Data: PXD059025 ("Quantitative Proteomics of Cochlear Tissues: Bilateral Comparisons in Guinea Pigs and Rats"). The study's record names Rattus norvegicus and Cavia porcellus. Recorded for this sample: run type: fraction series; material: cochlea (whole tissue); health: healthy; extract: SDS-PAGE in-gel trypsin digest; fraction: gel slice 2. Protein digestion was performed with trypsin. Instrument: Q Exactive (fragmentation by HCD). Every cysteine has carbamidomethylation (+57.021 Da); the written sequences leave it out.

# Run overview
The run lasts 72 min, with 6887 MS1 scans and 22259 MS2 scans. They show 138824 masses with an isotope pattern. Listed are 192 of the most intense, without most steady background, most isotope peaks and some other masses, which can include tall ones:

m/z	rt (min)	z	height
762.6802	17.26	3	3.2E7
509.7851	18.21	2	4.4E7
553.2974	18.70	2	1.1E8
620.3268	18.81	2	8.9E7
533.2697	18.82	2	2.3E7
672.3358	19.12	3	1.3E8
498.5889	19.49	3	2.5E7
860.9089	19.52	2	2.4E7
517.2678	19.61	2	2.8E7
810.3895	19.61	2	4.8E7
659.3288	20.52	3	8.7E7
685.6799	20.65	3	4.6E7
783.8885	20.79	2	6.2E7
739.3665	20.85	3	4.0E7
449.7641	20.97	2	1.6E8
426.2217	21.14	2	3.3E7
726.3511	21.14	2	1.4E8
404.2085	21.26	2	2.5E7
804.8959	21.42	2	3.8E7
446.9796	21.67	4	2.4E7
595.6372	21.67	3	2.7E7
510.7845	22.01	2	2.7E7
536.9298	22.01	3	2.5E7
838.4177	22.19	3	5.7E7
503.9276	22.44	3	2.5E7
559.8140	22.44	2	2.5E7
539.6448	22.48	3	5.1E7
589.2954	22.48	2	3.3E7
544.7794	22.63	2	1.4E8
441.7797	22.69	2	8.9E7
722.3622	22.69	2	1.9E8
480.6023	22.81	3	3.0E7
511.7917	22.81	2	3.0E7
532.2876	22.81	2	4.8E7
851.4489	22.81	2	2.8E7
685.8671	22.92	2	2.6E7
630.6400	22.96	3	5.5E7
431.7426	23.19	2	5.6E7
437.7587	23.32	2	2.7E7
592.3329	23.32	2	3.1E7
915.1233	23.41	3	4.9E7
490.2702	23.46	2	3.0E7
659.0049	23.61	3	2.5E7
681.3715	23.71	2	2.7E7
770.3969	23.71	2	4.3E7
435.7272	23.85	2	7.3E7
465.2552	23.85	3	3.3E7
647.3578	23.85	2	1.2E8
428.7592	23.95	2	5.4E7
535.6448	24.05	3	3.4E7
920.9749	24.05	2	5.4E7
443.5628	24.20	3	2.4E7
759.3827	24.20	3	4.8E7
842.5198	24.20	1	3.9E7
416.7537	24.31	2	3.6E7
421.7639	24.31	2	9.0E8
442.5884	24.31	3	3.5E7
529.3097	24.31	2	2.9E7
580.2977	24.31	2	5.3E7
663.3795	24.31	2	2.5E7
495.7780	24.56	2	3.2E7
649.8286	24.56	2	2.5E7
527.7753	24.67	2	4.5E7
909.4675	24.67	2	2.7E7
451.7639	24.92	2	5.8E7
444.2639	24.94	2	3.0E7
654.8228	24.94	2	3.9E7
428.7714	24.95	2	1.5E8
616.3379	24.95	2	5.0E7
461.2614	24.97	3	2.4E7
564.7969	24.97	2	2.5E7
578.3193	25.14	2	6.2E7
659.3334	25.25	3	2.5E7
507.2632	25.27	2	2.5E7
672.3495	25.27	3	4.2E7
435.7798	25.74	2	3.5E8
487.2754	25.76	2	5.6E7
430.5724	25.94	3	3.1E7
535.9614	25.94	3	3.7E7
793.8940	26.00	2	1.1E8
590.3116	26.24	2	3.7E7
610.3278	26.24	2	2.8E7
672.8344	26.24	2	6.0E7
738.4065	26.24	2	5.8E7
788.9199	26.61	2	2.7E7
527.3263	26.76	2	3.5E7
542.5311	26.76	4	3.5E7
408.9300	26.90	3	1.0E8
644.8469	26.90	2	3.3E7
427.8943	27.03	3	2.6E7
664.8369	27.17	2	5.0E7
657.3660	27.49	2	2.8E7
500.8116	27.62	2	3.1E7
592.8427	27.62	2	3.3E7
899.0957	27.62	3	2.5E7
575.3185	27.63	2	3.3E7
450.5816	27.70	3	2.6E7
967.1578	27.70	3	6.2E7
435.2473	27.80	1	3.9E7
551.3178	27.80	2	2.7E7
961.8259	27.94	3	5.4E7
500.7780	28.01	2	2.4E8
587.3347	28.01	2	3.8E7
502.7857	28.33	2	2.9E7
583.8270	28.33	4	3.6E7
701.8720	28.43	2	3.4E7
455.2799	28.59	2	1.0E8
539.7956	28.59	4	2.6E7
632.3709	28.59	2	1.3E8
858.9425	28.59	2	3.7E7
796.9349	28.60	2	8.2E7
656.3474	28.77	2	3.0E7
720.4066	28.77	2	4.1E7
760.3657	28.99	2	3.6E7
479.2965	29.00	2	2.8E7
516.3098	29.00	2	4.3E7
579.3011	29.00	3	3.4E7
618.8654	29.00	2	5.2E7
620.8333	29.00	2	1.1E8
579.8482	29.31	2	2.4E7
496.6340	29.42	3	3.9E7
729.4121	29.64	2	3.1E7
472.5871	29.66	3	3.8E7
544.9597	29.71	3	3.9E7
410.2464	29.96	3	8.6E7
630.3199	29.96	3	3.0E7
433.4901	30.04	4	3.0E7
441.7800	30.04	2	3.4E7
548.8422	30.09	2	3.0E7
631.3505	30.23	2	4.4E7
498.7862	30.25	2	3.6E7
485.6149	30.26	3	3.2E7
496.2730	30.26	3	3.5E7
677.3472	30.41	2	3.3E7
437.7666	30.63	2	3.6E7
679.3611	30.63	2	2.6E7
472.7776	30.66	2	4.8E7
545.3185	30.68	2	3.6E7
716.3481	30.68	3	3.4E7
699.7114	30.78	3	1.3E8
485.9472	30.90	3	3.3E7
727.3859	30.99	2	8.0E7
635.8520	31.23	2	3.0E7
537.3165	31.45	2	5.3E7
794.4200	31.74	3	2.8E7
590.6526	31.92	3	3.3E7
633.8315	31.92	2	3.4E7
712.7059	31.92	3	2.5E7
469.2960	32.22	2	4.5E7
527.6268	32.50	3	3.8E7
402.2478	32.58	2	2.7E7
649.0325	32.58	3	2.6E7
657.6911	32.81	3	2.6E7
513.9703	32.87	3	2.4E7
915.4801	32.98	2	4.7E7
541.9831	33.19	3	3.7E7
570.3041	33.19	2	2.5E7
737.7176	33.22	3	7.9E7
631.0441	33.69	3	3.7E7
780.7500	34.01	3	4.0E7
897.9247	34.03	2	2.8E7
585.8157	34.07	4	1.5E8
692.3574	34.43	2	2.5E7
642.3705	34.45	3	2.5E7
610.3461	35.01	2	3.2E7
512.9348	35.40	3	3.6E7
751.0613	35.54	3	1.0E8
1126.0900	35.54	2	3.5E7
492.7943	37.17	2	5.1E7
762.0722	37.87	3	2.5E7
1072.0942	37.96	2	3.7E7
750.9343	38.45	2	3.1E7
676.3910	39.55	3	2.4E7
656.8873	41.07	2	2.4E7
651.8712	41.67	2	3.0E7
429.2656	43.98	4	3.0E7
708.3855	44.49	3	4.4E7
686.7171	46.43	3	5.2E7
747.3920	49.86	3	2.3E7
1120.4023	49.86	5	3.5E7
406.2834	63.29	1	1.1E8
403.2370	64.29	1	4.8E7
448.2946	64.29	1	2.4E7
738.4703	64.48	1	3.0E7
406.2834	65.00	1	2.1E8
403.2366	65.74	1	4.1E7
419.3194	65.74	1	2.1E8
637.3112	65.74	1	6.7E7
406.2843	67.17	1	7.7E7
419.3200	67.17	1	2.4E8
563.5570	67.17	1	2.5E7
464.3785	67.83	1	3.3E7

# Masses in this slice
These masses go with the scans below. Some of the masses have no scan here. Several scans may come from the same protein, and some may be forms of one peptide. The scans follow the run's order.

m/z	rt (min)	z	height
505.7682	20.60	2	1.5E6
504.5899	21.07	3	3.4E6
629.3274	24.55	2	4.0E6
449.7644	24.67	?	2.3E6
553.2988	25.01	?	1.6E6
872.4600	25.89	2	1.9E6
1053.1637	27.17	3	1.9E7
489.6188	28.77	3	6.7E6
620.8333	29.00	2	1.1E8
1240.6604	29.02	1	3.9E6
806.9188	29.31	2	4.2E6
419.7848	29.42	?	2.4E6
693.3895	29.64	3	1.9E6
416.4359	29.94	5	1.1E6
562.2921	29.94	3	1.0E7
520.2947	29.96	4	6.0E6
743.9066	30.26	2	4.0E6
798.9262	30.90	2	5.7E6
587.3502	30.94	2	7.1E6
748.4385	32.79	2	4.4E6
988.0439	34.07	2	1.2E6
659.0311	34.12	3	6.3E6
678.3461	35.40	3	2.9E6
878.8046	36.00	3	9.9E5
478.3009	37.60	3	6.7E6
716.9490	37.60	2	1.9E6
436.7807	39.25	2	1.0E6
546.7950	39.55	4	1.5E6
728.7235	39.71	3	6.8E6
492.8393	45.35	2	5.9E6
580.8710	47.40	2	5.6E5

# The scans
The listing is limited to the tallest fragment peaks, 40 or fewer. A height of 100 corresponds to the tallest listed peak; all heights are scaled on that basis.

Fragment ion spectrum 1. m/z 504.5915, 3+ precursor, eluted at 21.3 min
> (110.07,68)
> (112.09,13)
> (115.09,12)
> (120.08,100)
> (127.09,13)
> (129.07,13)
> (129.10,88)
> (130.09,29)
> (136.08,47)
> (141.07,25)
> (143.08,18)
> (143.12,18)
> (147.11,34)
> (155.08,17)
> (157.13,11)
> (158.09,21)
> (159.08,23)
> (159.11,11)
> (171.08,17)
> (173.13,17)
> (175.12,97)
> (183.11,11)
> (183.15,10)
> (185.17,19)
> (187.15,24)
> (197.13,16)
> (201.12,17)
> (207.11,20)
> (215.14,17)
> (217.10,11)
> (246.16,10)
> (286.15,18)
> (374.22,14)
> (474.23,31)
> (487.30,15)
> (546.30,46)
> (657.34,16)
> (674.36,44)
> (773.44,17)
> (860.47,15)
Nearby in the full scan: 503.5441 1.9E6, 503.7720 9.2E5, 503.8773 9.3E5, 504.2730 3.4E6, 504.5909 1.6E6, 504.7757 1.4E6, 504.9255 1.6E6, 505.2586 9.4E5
Assigned peaks:
- immonium R-NH3, 112.09
- immonium F, 120.08
- y1-NH3, 158.09
- y1, 175.12
Shortlist: {"QQNSLWKMSFSR": 0.25}

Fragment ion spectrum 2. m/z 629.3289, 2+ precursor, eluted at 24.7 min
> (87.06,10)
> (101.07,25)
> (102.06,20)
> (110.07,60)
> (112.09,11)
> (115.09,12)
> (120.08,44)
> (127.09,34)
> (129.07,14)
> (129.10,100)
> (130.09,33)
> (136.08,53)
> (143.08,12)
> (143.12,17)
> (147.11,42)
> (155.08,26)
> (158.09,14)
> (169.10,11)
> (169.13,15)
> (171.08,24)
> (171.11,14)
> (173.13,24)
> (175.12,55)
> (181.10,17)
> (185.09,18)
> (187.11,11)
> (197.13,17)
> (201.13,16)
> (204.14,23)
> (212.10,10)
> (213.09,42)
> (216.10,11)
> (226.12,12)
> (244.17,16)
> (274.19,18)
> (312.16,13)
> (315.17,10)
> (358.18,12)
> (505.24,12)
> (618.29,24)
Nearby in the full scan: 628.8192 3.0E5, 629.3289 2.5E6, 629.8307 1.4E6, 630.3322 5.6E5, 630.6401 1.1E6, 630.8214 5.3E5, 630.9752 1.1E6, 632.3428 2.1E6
Assigned peaks:
- immonium N, 87.06
- immonium E, 102.06
- y1-H2O, 129.10
- y1-NH3, 130.09
- y1, 147.11
- a2, 169.13
- y2-NH3, 187.11
- b2, 197.13
- y2, 204.14
- b3, 312.16
- y3-H2O, 315.17
Shortlist: {"VPDVNTEGLEGK": 0.90}

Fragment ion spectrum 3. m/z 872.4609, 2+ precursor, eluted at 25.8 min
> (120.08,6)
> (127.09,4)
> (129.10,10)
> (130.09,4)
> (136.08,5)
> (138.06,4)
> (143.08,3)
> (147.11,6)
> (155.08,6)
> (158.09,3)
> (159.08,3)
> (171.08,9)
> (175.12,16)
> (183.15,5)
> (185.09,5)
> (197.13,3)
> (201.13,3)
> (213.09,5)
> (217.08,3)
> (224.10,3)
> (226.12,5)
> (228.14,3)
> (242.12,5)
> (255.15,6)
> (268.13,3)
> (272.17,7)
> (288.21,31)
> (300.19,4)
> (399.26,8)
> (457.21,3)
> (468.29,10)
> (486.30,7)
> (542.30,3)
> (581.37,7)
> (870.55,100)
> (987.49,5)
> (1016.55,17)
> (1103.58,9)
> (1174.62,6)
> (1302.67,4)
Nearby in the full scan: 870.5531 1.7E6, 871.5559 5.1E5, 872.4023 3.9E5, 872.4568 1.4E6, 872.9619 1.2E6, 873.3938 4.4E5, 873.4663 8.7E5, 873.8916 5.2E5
Assigned peaks:
- y1-NH3, 158.09
- y1, 175.12
- a2, 183.15
- int. PSG-H2O, 224.10
- int. PSG, 242.12
- y2, 288.21
- int. PSGSGA, 457.21
- y10, 1016.55
- y11, 1103.58
- y12, 1174.62
- y14, 1302.67
Shortlist: {"LPSGSGAASPTTGSAVDIR": 0.90}

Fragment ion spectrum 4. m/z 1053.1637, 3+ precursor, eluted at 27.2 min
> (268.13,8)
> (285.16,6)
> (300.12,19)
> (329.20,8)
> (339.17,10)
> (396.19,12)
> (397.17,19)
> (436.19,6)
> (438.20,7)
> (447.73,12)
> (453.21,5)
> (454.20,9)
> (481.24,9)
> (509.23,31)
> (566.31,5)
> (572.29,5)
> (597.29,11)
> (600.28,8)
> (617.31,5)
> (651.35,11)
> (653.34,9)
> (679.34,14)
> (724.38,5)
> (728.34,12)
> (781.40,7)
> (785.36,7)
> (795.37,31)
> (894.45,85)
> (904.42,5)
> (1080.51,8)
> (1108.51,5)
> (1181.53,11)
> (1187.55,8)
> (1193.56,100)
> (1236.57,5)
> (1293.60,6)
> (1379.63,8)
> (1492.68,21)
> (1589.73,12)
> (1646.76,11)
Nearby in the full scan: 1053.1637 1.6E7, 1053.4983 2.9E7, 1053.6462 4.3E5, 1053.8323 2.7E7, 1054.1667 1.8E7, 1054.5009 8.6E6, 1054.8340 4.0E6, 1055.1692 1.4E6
Assigned peaks: -
Shortlist: unknown

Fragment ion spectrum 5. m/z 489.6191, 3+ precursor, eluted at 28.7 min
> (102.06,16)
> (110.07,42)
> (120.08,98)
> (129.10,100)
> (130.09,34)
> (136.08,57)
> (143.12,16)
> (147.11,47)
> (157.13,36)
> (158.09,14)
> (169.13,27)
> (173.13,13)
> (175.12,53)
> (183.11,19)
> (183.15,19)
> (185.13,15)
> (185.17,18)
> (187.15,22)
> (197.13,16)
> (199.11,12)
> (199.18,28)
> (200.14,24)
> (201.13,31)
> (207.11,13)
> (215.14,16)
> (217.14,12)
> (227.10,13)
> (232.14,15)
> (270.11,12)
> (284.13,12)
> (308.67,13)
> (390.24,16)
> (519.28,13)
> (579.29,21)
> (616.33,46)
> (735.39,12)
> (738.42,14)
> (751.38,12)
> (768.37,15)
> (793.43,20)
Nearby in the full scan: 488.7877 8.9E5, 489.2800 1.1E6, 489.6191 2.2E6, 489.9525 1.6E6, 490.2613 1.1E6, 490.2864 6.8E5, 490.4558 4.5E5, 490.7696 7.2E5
Assigned peaks:
- immonium E, 102.06
- y1-H2O, 129.10
- y1-NH3, 130.09
- y1, 147.11
- y6²⁺, 308.67
- y4, 390.24
- y5, 519.28
- y6, 616.33
- b7, 738.42
Shortlist: {"LKGPDINLPEGSVK": 0.90}

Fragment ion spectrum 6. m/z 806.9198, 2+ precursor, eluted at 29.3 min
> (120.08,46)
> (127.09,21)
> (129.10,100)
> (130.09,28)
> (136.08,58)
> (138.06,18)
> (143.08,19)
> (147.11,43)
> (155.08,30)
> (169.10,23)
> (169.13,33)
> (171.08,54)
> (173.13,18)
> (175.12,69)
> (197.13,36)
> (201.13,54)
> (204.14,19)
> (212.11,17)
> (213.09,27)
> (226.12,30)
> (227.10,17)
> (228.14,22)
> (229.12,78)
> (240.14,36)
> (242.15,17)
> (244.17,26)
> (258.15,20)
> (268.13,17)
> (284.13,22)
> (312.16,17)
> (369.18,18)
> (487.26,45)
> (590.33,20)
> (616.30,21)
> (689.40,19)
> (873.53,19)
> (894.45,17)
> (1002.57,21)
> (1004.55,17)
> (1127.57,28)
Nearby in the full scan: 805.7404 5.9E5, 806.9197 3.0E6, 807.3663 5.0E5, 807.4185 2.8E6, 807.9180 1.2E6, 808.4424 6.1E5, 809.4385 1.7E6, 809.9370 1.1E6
Assigned peaks:
- y1-H2O, 129.10
- y1-NH3, 130.09
- y1, 147.11
- a2, 201.13
- y2, 204.14
- b2, 229.12
- int. VSA-H2O, 240.14
- int. VSA, 258.15
- int. APD, 284.13
- int. PDV, 312.16
- y5, 487.26
- y6, 616.30
- y11, 1127.57
Shortlist: {"VEVSAPDVSIEGPEGK": 0.90}

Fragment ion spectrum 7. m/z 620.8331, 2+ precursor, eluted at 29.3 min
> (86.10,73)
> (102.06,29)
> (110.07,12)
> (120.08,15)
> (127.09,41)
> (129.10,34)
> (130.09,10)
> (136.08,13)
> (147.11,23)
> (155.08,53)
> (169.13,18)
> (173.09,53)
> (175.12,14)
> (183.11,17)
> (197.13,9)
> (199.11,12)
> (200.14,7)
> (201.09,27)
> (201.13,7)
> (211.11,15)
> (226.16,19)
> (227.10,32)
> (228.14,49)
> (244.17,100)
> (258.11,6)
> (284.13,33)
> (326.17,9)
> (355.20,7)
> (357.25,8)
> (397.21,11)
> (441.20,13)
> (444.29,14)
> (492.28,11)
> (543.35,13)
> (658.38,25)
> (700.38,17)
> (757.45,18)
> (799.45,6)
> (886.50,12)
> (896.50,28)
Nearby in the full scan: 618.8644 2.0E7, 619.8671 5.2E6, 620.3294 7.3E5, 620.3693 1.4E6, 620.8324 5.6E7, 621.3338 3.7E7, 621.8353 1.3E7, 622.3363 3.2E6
Assigned peaks:
- immonium L/I, 86.10
- immonium E, 102.06
- int. GP-CO, 127.09
- y1-H2O, 129.10
- y1-NH3, 130.09
- y1, 147.11
- int. GP, 155.08
- a2, 173.09
- int. SL-H2O, 183.11
- int. PE-CO, 199.11
- b2, 201.09
- int. SL, 201.13
- y2-H2O, 226.16
- int. PE, 227.10
- y2, 244.17
- b3, 258.11
- int. EGP, 284.13
- int. PEV, 326.17
- y3, 357.25
- int. PEVD, 441.20
- y4, 444.29
- y9²⁺, 492.28
- y5, 543.35
- y6, 658.38
- y7, 757.45
- y8, 886.50
Shortlist: {"AEGPEVDVSLPK": 0.99}

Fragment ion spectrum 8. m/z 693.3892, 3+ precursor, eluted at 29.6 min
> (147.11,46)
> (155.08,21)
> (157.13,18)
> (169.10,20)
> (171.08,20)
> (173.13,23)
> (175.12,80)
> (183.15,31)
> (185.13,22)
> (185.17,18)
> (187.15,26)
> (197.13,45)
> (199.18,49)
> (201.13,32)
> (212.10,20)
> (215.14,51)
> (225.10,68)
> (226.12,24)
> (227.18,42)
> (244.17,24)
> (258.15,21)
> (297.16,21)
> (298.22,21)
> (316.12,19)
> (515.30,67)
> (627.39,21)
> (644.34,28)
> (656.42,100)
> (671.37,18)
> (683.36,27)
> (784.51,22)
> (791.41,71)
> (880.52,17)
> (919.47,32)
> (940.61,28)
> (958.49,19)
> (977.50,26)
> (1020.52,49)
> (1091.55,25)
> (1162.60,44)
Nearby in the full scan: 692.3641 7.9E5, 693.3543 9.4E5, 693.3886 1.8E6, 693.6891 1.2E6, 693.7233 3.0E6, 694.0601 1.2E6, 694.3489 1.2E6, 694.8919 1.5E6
Assigned peaks:
- y1, 175.12
- b2, 225.10
- y6, 656.42
- y7, 784.51
Shortlist: {"SHAEDLKDLEGVKPAVLTR": 0.60}

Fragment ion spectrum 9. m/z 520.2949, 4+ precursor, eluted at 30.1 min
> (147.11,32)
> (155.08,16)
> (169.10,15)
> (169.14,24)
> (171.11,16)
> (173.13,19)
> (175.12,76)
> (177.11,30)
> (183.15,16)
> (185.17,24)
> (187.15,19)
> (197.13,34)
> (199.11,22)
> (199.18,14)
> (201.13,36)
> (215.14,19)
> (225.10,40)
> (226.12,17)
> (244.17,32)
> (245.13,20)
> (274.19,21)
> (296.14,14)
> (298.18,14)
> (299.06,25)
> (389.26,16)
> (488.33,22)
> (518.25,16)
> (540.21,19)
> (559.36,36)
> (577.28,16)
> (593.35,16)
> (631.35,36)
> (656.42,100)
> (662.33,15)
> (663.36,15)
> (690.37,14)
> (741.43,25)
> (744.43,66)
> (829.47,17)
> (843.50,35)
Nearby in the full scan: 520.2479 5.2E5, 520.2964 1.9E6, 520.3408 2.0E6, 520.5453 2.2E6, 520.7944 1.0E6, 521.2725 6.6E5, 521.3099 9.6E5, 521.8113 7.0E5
Assigned peaks:
- y1, 175.12
- b2, 225.10
- b3, 296.14
- y3, 389.26
- y4, 488.33
- b5, 540.21
- y5, 559.36
- y6, 656.42
Shortlist: {"SHAEDLKDLEGVKPAVLTR": 0.90}

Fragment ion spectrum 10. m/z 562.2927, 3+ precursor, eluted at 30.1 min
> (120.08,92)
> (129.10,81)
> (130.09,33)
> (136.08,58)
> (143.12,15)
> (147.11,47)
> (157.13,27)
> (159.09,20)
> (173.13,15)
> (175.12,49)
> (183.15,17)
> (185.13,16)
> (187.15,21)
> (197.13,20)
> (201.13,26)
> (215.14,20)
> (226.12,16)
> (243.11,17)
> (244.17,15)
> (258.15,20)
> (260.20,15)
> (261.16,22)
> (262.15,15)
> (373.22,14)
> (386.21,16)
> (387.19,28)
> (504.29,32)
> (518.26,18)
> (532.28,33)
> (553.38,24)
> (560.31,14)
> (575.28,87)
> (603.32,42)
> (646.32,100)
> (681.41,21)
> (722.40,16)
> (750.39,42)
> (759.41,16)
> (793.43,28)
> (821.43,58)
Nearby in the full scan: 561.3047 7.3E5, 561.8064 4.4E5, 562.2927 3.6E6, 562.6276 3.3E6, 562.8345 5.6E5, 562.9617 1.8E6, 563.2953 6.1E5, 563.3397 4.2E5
Assigned peaks:
- y1-H2O, 129.10
- y1-NH3, 130.09
- y1, 147.11
- b3, 226.12
- y5, 504.29
- b14-NH3²⁺, 646.32
Shortlist: {"PGAPAAGDGKTEQKGGDK via the M+1 peak": 0.20, "PAKPDPNLYEALDGGK": 0.15}
More than one peptide fits the precursor and some of the fragments.

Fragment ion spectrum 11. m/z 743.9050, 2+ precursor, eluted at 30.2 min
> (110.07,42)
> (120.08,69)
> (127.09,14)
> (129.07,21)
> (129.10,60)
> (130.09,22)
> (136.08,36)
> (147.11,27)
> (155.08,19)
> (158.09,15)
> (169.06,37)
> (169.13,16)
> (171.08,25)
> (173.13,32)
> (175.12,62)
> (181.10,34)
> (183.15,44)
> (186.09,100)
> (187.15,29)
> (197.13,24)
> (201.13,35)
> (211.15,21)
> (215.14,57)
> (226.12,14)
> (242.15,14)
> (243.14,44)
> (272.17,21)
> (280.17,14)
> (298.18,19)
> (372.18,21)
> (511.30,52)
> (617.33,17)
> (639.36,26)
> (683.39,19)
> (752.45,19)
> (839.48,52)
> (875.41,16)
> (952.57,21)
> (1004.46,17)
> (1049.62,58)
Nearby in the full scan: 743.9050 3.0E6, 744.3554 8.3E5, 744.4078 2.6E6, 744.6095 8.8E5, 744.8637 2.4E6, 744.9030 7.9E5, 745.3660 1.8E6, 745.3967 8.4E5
Assigned peaks: -
Shortlist: no peptide assigned

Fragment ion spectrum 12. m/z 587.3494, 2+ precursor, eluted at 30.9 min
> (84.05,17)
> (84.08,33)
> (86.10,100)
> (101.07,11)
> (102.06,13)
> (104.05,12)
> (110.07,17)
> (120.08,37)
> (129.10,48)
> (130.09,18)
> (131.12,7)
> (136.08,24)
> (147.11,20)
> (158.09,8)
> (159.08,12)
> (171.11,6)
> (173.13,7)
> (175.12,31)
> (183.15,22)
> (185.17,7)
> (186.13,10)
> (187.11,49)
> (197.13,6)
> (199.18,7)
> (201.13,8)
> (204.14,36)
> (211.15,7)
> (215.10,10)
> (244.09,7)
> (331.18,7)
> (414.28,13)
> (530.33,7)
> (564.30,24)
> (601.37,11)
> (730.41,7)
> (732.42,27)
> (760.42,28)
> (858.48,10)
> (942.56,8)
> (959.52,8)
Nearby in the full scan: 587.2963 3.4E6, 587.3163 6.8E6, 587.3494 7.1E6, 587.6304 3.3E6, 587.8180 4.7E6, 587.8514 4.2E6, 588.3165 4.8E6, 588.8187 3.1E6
Assigned peaks:
- immonium K-NH3, 84.08
- immonium L/I, 86.10
- immonium F, 120.08
- y1-H2O, 129.10
- y1-NH3, 130.09
- immonium Y, 136.08
- y1, 147.11
- int. IG, 171.11
- int. PI-CO, 183.15
- y2-H2O, 186.13
- y2-NH3, 187.11
- int. PV, 197.13
- y2, 204.14
- int. PI, 211.15
- b5²⁺, 331.18
- y4, 414.28
- b4, 564.30
- a6, 732.42
- b6, 760.42
Shortlist: {"RPYFPVPIGK": 0.99}
Probably co-isolated: DVTGAEALLER [z=2] - y1 175.12, b2 215.10, y4 530.33, y5 601.37, y6 730.41, y8 858.48, y9 959.52

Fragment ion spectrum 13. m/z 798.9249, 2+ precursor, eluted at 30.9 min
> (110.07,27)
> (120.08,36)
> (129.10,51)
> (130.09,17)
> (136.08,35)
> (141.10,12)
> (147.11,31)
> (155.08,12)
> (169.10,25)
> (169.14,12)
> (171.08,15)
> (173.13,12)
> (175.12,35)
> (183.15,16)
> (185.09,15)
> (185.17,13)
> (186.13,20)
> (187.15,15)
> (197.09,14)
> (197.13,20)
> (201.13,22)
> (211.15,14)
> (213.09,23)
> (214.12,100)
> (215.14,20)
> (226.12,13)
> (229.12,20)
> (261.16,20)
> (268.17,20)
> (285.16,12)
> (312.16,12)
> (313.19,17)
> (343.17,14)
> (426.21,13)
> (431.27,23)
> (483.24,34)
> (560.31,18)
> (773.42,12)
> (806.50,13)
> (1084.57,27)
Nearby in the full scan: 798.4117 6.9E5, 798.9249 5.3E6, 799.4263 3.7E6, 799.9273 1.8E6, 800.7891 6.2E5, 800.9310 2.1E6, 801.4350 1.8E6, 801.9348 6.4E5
Assigned peaks:
- y1-H2O, 129.10
- y1-NH3, 130.09
- y1, 147.11
- a2, 186.13
- b2-NH3, 197.09
- b2, 214.12
- y3, 261.16
- int. GLGG, 285.16
- int. PDV, 312.16
- b3, 313.19
- int. NVE, 343.17
- int. PDVN, 426.21
- y5, 431.27
- y6, 560.31
- y8, 773.42
- y11, 1084.57
Shortlist: {"VNVEAPDVNVEGLGGK": 0.99}

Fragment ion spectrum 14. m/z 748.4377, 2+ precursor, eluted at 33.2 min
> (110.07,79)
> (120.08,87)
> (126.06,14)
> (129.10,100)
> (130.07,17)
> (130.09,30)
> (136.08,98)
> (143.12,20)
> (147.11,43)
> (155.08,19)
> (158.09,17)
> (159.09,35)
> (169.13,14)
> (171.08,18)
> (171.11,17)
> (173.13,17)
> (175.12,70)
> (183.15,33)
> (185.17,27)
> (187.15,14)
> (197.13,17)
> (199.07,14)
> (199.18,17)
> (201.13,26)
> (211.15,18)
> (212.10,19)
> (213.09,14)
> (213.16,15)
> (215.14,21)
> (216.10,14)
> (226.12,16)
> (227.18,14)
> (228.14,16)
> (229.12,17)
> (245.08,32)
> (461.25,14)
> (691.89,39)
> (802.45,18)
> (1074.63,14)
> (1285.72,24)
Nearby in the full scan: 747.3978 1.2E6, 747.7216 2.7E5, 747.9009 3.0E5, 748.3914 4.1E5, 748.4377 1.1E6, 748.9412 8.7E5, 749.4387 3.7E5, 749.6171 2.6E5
Assigned peaks:
- y1-NH3, 158.09
- y1, 175.12
- a2, 183.15
- b2, 211.15
- y13²⁺, 691.89
- y10, 1074.63
- y12, 1285.72
Shortlist: {"IPPNSETTLVLVGR": 0.90}

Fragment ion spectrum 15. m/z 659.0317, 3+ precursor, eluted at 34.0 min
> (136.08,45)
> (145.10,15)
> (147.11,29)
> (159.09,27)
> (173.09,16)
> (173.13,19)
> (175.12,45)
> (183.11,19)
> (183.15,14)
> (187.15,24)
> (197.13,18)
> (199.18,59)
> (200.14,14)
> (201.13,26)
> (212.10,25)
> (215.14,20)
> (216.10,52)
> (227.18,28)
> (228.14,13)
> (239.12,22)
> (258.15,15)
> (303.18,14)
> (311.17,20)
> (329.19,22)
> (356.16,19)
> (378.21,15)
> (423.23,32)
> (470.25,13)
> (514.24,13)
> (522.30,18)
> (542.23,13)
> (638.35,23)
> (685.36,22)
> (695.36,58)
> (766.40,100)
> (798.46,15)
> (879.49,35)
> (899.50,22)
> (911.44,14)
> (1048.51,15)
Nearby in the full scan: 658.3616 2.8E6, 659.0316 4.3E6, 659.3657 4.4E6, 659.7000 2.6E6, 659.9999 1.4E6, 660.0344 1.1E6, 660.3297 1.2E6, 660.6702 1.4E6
Assigned peaks:
- immonium W, 159.09
- y1, 175.12
- a2, 199.18
- b2, 227.18
- int. LSQ-H2O, 311.17
- int. LSQ, 329.19
- int. PSGN, 356.16
- y4, 470.25
- y6, 638.35
- y7, 695.36
- y8, 766.40
- y9, 879.49
Shortlist: {"LLSQLPSGNWIAGPAHTGR": 0.90}
Probably co-isolated: TSQVTLYVFEK [z=2] - y1 147.11, y3 423.23, y4 522.30, y5 685.36, y7 899.50

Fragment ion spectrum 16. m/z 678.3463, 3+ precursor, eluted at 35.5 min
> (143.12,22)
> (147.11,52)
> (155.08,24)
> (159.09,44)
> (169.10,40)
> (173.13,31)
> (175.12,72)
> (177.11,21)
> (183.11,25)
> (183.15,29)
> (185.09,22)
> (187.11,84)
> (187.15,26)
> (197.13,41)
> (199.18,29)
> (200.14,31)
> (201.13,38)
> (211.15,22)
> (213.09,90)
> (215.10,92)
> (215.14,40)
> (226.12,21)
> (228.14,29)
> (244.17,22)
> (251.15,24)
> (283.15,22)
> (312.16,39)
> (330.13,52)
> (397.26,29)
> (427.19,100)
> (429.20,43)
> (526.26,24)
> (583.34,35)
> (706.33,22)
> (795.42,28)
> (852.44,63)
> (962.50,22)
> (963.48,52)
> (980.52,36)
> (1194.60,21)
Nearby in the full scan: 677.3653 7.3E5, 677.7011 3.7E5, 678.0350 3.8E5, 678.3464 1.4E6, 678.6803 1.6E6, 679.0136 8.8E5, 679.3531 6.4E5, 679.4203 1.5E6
Assigned peaks:
- y1, 147.11
- immonium W, 159.09
- a2, 187.11
- b2, 215.10
- int. DVP, 312.16
- int. DVD, 330.13
- y3, 397.26
- int. DVPD, 427.19
- b4, 429.20
- int. PDVDV, 526.26
- y4, 583.34
- y6, 795.42
- y7, 852.44
- y8-H2O, 962.50
- y8-NH3, 963.48
- y10, 1194.60
Shortlist: {"VDVDVPDVDVQGPDWHLK": 0.90}

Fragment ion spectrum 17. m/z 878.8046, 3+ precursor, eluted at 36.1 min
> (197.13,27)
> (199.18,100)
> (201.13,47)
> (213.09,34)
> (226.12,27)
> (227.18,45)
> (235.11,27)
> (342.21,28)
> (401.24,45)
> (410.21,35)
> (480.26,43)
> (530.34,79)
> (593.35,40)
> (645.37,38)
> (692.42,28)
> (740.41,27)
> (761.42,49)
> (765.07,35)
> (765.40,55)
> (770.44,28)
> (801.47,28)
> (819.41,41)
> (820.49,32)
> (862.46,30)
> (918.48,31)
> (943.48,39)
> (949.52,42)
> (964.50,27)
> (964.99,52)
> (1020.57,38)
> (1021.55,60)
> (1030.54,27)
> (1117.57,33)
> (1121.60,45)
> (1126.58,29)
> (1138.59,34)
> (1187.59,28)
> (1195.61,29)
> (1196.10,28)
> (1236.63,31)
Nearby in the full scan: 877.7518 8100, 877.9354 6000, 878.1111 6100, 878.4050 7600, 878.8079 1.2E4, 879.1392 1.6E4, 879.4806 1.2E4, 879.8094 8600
Assigned peaks:
- a2, 199.18
- b2, 227.18
- b3, 342.21
- y6²⁺, 401.24
- y4, 530.34
- y5, 645.37
- y12-NH3²⁺, 761.42
- y18³⁺, 765.07
- y18³⁺ M+1, 765.40
- y6, 801.47
- y15-H2O²⁺, 964.50
- y15-NH3²⁺, 964.99
- y16-NH3²⁺, 1021.55
- b18²⁺, 1117.57
- y18-NH3²⁺, 1138.59
- y19-H2O²⁺, 1195.61
- y19-NH3²⁺, 1196.10
Shortlist: {"LLDSFIYEDQIRPQDRDELLR": 0.90}

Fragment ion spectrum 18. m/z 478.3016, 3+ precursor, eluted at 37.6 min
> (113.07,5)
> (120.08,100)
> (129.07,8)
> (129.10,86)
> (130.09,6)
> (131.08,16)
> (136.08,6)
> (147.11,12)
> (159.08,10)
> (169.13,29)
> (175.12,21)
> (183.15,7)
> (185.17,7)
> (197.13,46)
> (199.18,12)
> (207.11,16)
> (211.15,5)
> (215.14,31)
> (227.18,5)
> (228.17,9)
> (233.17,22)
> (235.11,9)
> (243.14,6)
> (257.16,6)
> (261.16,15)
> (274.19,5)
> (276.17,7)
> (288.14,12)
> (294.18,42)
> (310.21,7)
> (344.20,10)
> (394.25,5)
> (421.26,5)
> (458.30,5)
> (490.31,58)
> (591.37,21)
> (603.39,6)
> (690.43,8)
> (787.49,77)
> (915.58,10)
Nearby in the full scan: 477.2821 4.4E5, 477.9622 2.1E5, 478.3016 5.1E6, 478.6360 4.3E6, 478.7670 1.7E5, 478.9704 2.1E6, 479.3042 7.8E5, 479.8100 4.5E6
Assigned peaks:
- immonium F, 120.08
- a2, 131.08
- b2, 159.08
- y1, 175.12
- y2-NH3, 257.16
- y2, 274.19
- b3-H2O, 288.14
- int. PVL, 310.21
- y7²⁺, 394.25
- y3, 421.26
- y8²⁺, 458.30
- y5, 591.37
- y6, 690.43
- y7, 787.49
- y8, 915.58
Shortlist: {"ASFLVKPVLGFVR": 0.99}

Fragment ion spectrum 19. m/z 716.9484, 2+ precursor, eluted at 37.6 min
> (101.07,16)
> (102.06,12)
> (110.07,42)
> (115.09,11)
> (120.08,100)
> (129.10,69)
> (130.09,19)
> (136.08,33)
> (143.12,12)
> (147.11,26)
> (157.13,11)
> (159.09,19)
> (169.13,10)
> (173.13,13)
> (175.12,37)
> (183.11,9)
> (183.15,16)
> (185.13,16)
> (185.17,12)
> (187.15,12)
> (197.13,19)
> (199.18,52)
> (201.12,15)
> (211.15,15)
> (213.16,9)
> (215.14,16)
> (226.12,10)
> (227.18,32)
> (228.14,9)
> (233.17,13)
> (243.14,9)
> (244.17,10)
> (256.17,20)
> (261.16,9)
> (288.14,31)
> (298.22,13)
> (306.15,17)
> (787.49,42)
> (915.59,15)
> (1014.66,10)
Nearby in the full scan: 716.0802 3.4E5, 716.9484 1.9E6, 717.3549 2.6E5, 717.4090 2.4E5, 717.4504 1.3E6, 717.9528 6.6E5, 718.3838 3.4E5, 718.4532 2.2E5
The same neutral mass as scan 18, in a different charge state and at about the same time. Shared peaks include scan 18's y1, y7 and y8.
Assigned peaks:
- immonium F, 120.08
- y1, 175.12
- b3-H2O, 288.14
- b3, 306.15
- y7, 787.49
- y8, 915.59
- y9, 1014.66
Shortlist: {"ASFLVKPVLGFVR": 0.90}

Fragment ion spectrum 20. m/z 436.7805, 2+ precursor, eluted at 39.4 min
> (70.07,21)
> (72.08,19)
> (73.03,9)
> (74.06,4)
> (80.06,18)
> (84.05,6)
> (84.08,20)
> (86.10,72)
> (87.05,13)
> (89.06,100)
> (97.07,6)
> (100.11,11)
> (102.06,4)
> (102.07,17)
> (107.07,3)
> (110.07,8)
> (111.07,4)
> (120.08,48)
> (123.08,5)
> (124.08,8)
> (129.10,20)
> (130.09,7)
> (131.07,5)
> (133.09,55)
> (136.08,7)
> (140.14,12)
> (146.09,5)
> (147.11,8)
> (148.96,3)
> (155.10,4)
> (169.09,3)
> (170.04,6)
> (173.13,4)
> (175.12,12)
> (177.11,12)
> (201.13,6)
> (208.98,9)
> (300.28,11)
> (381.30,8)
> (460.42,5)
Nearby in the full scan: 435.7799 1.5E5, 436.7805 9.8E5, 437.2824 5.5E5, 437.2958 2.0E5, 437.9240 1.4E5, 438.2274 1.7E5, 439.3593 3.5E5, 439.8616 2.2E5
Assigned peaks: -
Shortlist: no peptide assigned

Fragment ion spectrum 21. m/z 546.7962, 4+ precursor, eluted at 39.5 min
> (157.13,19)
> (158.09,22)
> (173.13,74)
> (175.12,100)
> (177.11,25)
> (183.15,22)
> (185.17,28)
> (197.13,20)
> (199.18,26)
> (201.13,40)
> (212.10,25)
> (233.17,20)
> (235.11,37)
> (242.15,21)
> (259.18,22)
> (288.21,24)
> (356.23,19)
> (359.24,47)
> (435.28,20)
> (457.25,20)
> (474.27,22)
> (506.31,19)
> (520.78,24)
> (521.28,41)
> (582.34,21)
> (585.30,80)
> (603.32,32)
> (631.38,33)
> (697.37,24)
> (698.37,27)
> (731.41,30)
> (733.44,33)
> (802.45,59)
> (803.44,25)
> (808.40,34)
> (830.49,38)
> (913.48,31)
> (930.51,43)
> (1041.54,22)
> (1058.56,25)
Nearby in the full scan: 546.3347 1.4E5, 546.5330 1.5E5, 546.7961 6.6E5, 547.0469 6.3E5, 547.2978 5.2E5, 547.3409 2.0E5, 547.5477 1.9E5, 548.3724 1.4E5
Assigned peaks:
- y1-NH3, 158.09
- y1, 175.12
- int. LQ, 242.15
- b3, 356.23
- y3, 359.24
- y4-NH3, 457.25
- y4, 474.27
- y9-H2O²⁺, 520.78
- y9-NH3²⁺, 521.28
- b5, 585.30
- y5, 603.32
- y6, 731.41
- y7, 802.45
- y8-NH3, 913.48
- y8, 930.51
- y9-NH3, 1041.54
- y9, 1058.56
Shortlist: {"NKLNDLEDALQQAKEDLAR": 0.99}

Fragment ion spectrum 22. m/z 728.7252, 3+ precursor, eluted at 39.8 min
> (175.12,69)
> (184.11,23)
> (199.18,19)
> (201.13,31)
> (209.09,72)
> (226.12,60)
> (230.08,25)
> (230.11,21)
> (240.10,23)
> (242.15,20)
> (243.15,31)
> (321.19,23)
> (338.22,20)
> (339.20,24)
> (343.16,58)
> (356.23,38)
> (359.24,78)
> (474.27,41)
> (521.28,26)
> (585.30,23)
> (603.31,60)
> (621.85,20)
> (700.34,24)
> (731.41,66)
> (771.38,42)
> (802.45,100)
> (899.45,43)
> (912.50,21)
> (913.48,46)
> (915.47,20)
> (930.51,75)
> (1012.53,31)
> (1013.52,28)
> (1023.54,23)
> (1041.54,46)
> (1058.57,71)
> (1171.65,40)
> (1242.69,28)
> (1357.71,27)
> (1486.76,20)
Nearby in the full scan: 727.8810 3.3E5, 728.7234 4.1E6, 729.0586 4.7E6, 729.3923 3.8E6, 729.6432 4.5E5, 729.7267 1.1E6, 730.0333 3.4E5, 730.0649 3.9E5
Same neutral mass as scan 21, at another charge and at about the same time. The peaks in common include scan 21's y1, y3, y4, y5, y6, y7, y8 and y9.
Assigned peaks:
- y1, 175.12
- b2-NH3, 226.12
- int. ND, 230.08
- int. LQ, 242.15
- b2, 243.15
- b3-H2O, 338.22
- b3-NH3, 339.20
- int. LND, 343.16
- b3, 356.23
- y3, 359.24
- y4, 474.27
- y9-NH3²⁺, 521.28
- b5, 585.30
- y5, 603.31
- y11²⁺, 621.85
- y6, 731.41
- y7, 802.45
- y8-H2O, 912.50
- y8-NH3, 913.48
- y8, 930.51
- y9-NH3, 1041.54
- y9, 1058.57
- y10, 1171.65
- y11, 1242.69
- y12, 1357.71
- y13, 1486.76
Shortlist: {"NKLNDLEDALQQAKEDLAR": 0.99}

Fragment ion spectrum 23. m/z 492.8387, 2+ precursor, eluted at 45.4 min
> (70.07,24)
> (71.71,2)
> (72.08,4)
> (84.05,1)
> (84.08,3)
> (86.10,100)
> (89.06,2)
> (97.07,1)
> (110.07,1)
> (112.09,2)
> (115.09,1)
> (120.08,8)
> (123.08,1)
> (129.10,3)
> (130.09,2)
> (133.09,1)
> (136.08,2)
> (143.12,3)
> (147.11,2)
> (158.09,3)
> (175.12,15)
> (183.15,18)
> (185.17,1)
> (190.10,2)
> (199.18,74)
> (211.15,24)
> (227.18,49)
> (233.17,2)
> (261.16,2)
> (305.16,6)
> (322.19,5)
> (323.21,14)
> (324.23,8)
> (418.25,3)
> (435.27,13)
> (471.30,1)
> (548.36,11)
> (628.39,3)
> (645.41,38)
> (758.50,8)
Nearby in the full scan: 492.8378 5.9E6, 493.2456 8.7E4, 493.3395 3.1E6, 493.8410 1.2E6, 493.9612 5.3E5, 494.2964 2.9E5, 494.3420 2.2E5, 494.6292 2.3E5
Assigned peaks:
- immonium P, 70.07
- immonium L/I, 86.10
- immonium R-NH3, 112.09
- immonium F, 120.08
- y1-NH3, 158.09
- y1, 175.12
- int. LP-CO, 183.15
- a2, 199.18
- int. LP, 211.15
- b2, 227.18
- int. IF-CO, 233.17
- int. IF, 261.16
- y2-NH3, 305.16
- y2, 322.19
- y5²⁺, 323.21
- int. LLP, 324.23
- y3-NH3, 418.25
- y3, 435.27
- int. PLIF, 471.30
- y4, 548.36
- y5-NH3, 628.39
- y5, 645.41
- y6, 758.50
Shortlist: {"LLLPLIFR": 0.99}

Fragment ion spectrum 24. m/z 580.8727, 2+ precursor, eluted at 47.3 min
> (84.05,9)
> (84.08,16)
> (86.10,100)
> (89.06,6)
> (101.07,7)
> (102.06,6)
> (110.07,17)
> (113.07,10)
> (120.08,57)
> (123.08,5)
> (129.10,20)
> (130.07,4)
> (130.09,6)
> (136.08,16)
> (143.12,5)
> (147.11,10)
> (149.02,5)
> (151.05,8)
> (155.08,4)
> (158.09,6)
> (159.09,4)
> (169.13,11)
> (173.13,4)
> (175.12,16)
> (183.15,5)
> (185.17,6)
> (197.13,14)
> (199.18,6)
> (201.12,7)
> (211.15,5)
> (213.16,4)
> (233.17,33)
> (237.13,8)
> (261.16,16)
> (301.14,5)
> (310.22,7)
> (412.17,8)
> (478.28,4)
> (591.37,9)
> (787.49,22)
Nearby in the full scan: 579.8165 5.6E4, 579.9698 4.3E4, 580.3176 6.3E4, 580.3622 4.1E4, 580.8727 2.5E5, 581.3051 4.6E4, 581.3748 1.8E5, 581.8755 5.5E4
Assigned peaks:
- immonium L/I, 86.10
- immonium F, 120.08
- y1-NH3, 158.09
- int. PV-CO, 169.13
- y1, 175.12
- int. LP-CO, 183.15
- int. VL-CO, 185.17
- int. PV, 197.13
- int. LP, 211.15
- int. VL, 213.16
- a2, 233.17
- b2, 261.16
- int. LPV, 310.22
- y4, 478.28
- y5, 591.37
- y7, 787.49
Shortlist: {"FLLPVLVGFR": 0.99}

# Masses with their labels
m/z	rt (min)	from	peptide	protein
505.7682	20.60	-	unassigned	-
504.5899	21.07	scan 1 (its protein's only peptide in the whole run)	QQNSLWKMSFSR (only a guess)	LPO, if the peptide is right (rests on one peptide)
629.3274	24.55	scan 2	VPDVNTEGLEGK	Ahnak
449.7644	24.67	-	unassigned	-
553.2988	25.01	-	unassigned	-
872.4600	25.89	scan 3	LPSGSGAASPTTGSAVDIR	Ahnak
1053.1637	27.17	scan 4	unassigned	-
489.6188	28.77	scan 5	LKGPDINLPEGSVK	Ahnak
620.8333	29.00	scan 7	AEGPEVDVSLPK	Ahnak
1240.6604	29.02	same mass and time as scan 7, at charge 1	AEGPEVDVSLPK	Ahnak
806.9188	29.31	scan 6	VEVSAPDVSIEGPEGK	Ahnak
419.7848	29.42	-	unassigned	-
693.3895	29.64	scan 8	SHAEDLKDLEGVKPAVLTR (uncertain)	Slc4a1, if the peptide is right
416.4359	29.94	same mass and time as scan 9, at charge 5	SHAEDLKDLEGVKPAVLTR	Slc4a1
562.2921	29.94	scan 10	PGAPAAGDGKTEQKGGDK via the M+1 peak (only a guess)	-
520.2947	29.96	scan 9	SHAEDLKDLEGVKPAVLTR	Slc4a1
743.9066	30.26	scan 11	unassigned	-
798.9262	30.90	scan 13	VNVEAPDVNVEGLGGK	Ahnak
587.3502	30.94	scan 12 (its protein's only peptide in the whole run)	RPYFPVPIGK	Complement factor H (H0V657) (rests on one peptide)
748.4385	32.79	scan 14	IPPNSETTLVLVGR	Slc4a1
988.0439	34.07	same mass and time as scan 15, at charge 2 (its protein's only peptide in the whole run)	LLSQLPSGNWIAGPAHTGR	Ceacam16 (rests on one peptide)
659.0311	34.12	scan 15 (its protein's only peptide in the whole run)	LLSQLPSGNWIAGPAHTGR	Ceacam16 (rests on one peptide)
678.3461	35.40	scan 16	VDVDVPDVDVQGPDWHLK	Ahnak
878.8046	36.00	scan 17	LLDSFIYEDQIRPQDRDELLR	Slc4a1
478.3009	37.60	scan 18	ASFLVKPVLGFVR	Slc4a1
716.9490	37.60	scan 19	ASFLVKPVLGFVR	Slc4a1
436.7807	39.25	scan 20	unassigned	-
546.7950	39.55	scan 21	NKLNDLEDALQQAKEDLAR	KRT1 of Homo sapiens (or a close relative), a contaminant
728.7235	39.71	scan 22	NKLNDLEDALQQAKEDLAR	KRT1 of Homo sapiens (or a close relative), a contaminant
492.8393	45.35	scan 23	LLLPLIFR	Slc4a1
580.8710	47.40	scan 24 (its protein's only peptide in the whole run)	FLLPVLVGFR	Gjc3 (rests on one peptide)

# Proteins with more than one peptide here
- Scans 2, 3, 5, 6, 7, 13 and 16: 7 peptides of AHNAK nucleoprotein (Ahnak, A0ABK0LFP9). These scans cover residues 244-262, 696-725, 815-830, 947-958, 1420-1431 and 2439-2456 of its 5678 residues.
- Scans 9, 14, 17, 18, 19 and 23: 5 peptides of Band 3 anion transport protein (Slc4a1, P23562). These scans cover residues 149-169, 176-194, 233-259 and 888-895 of its 927 residues. Scan 8 may belong here too.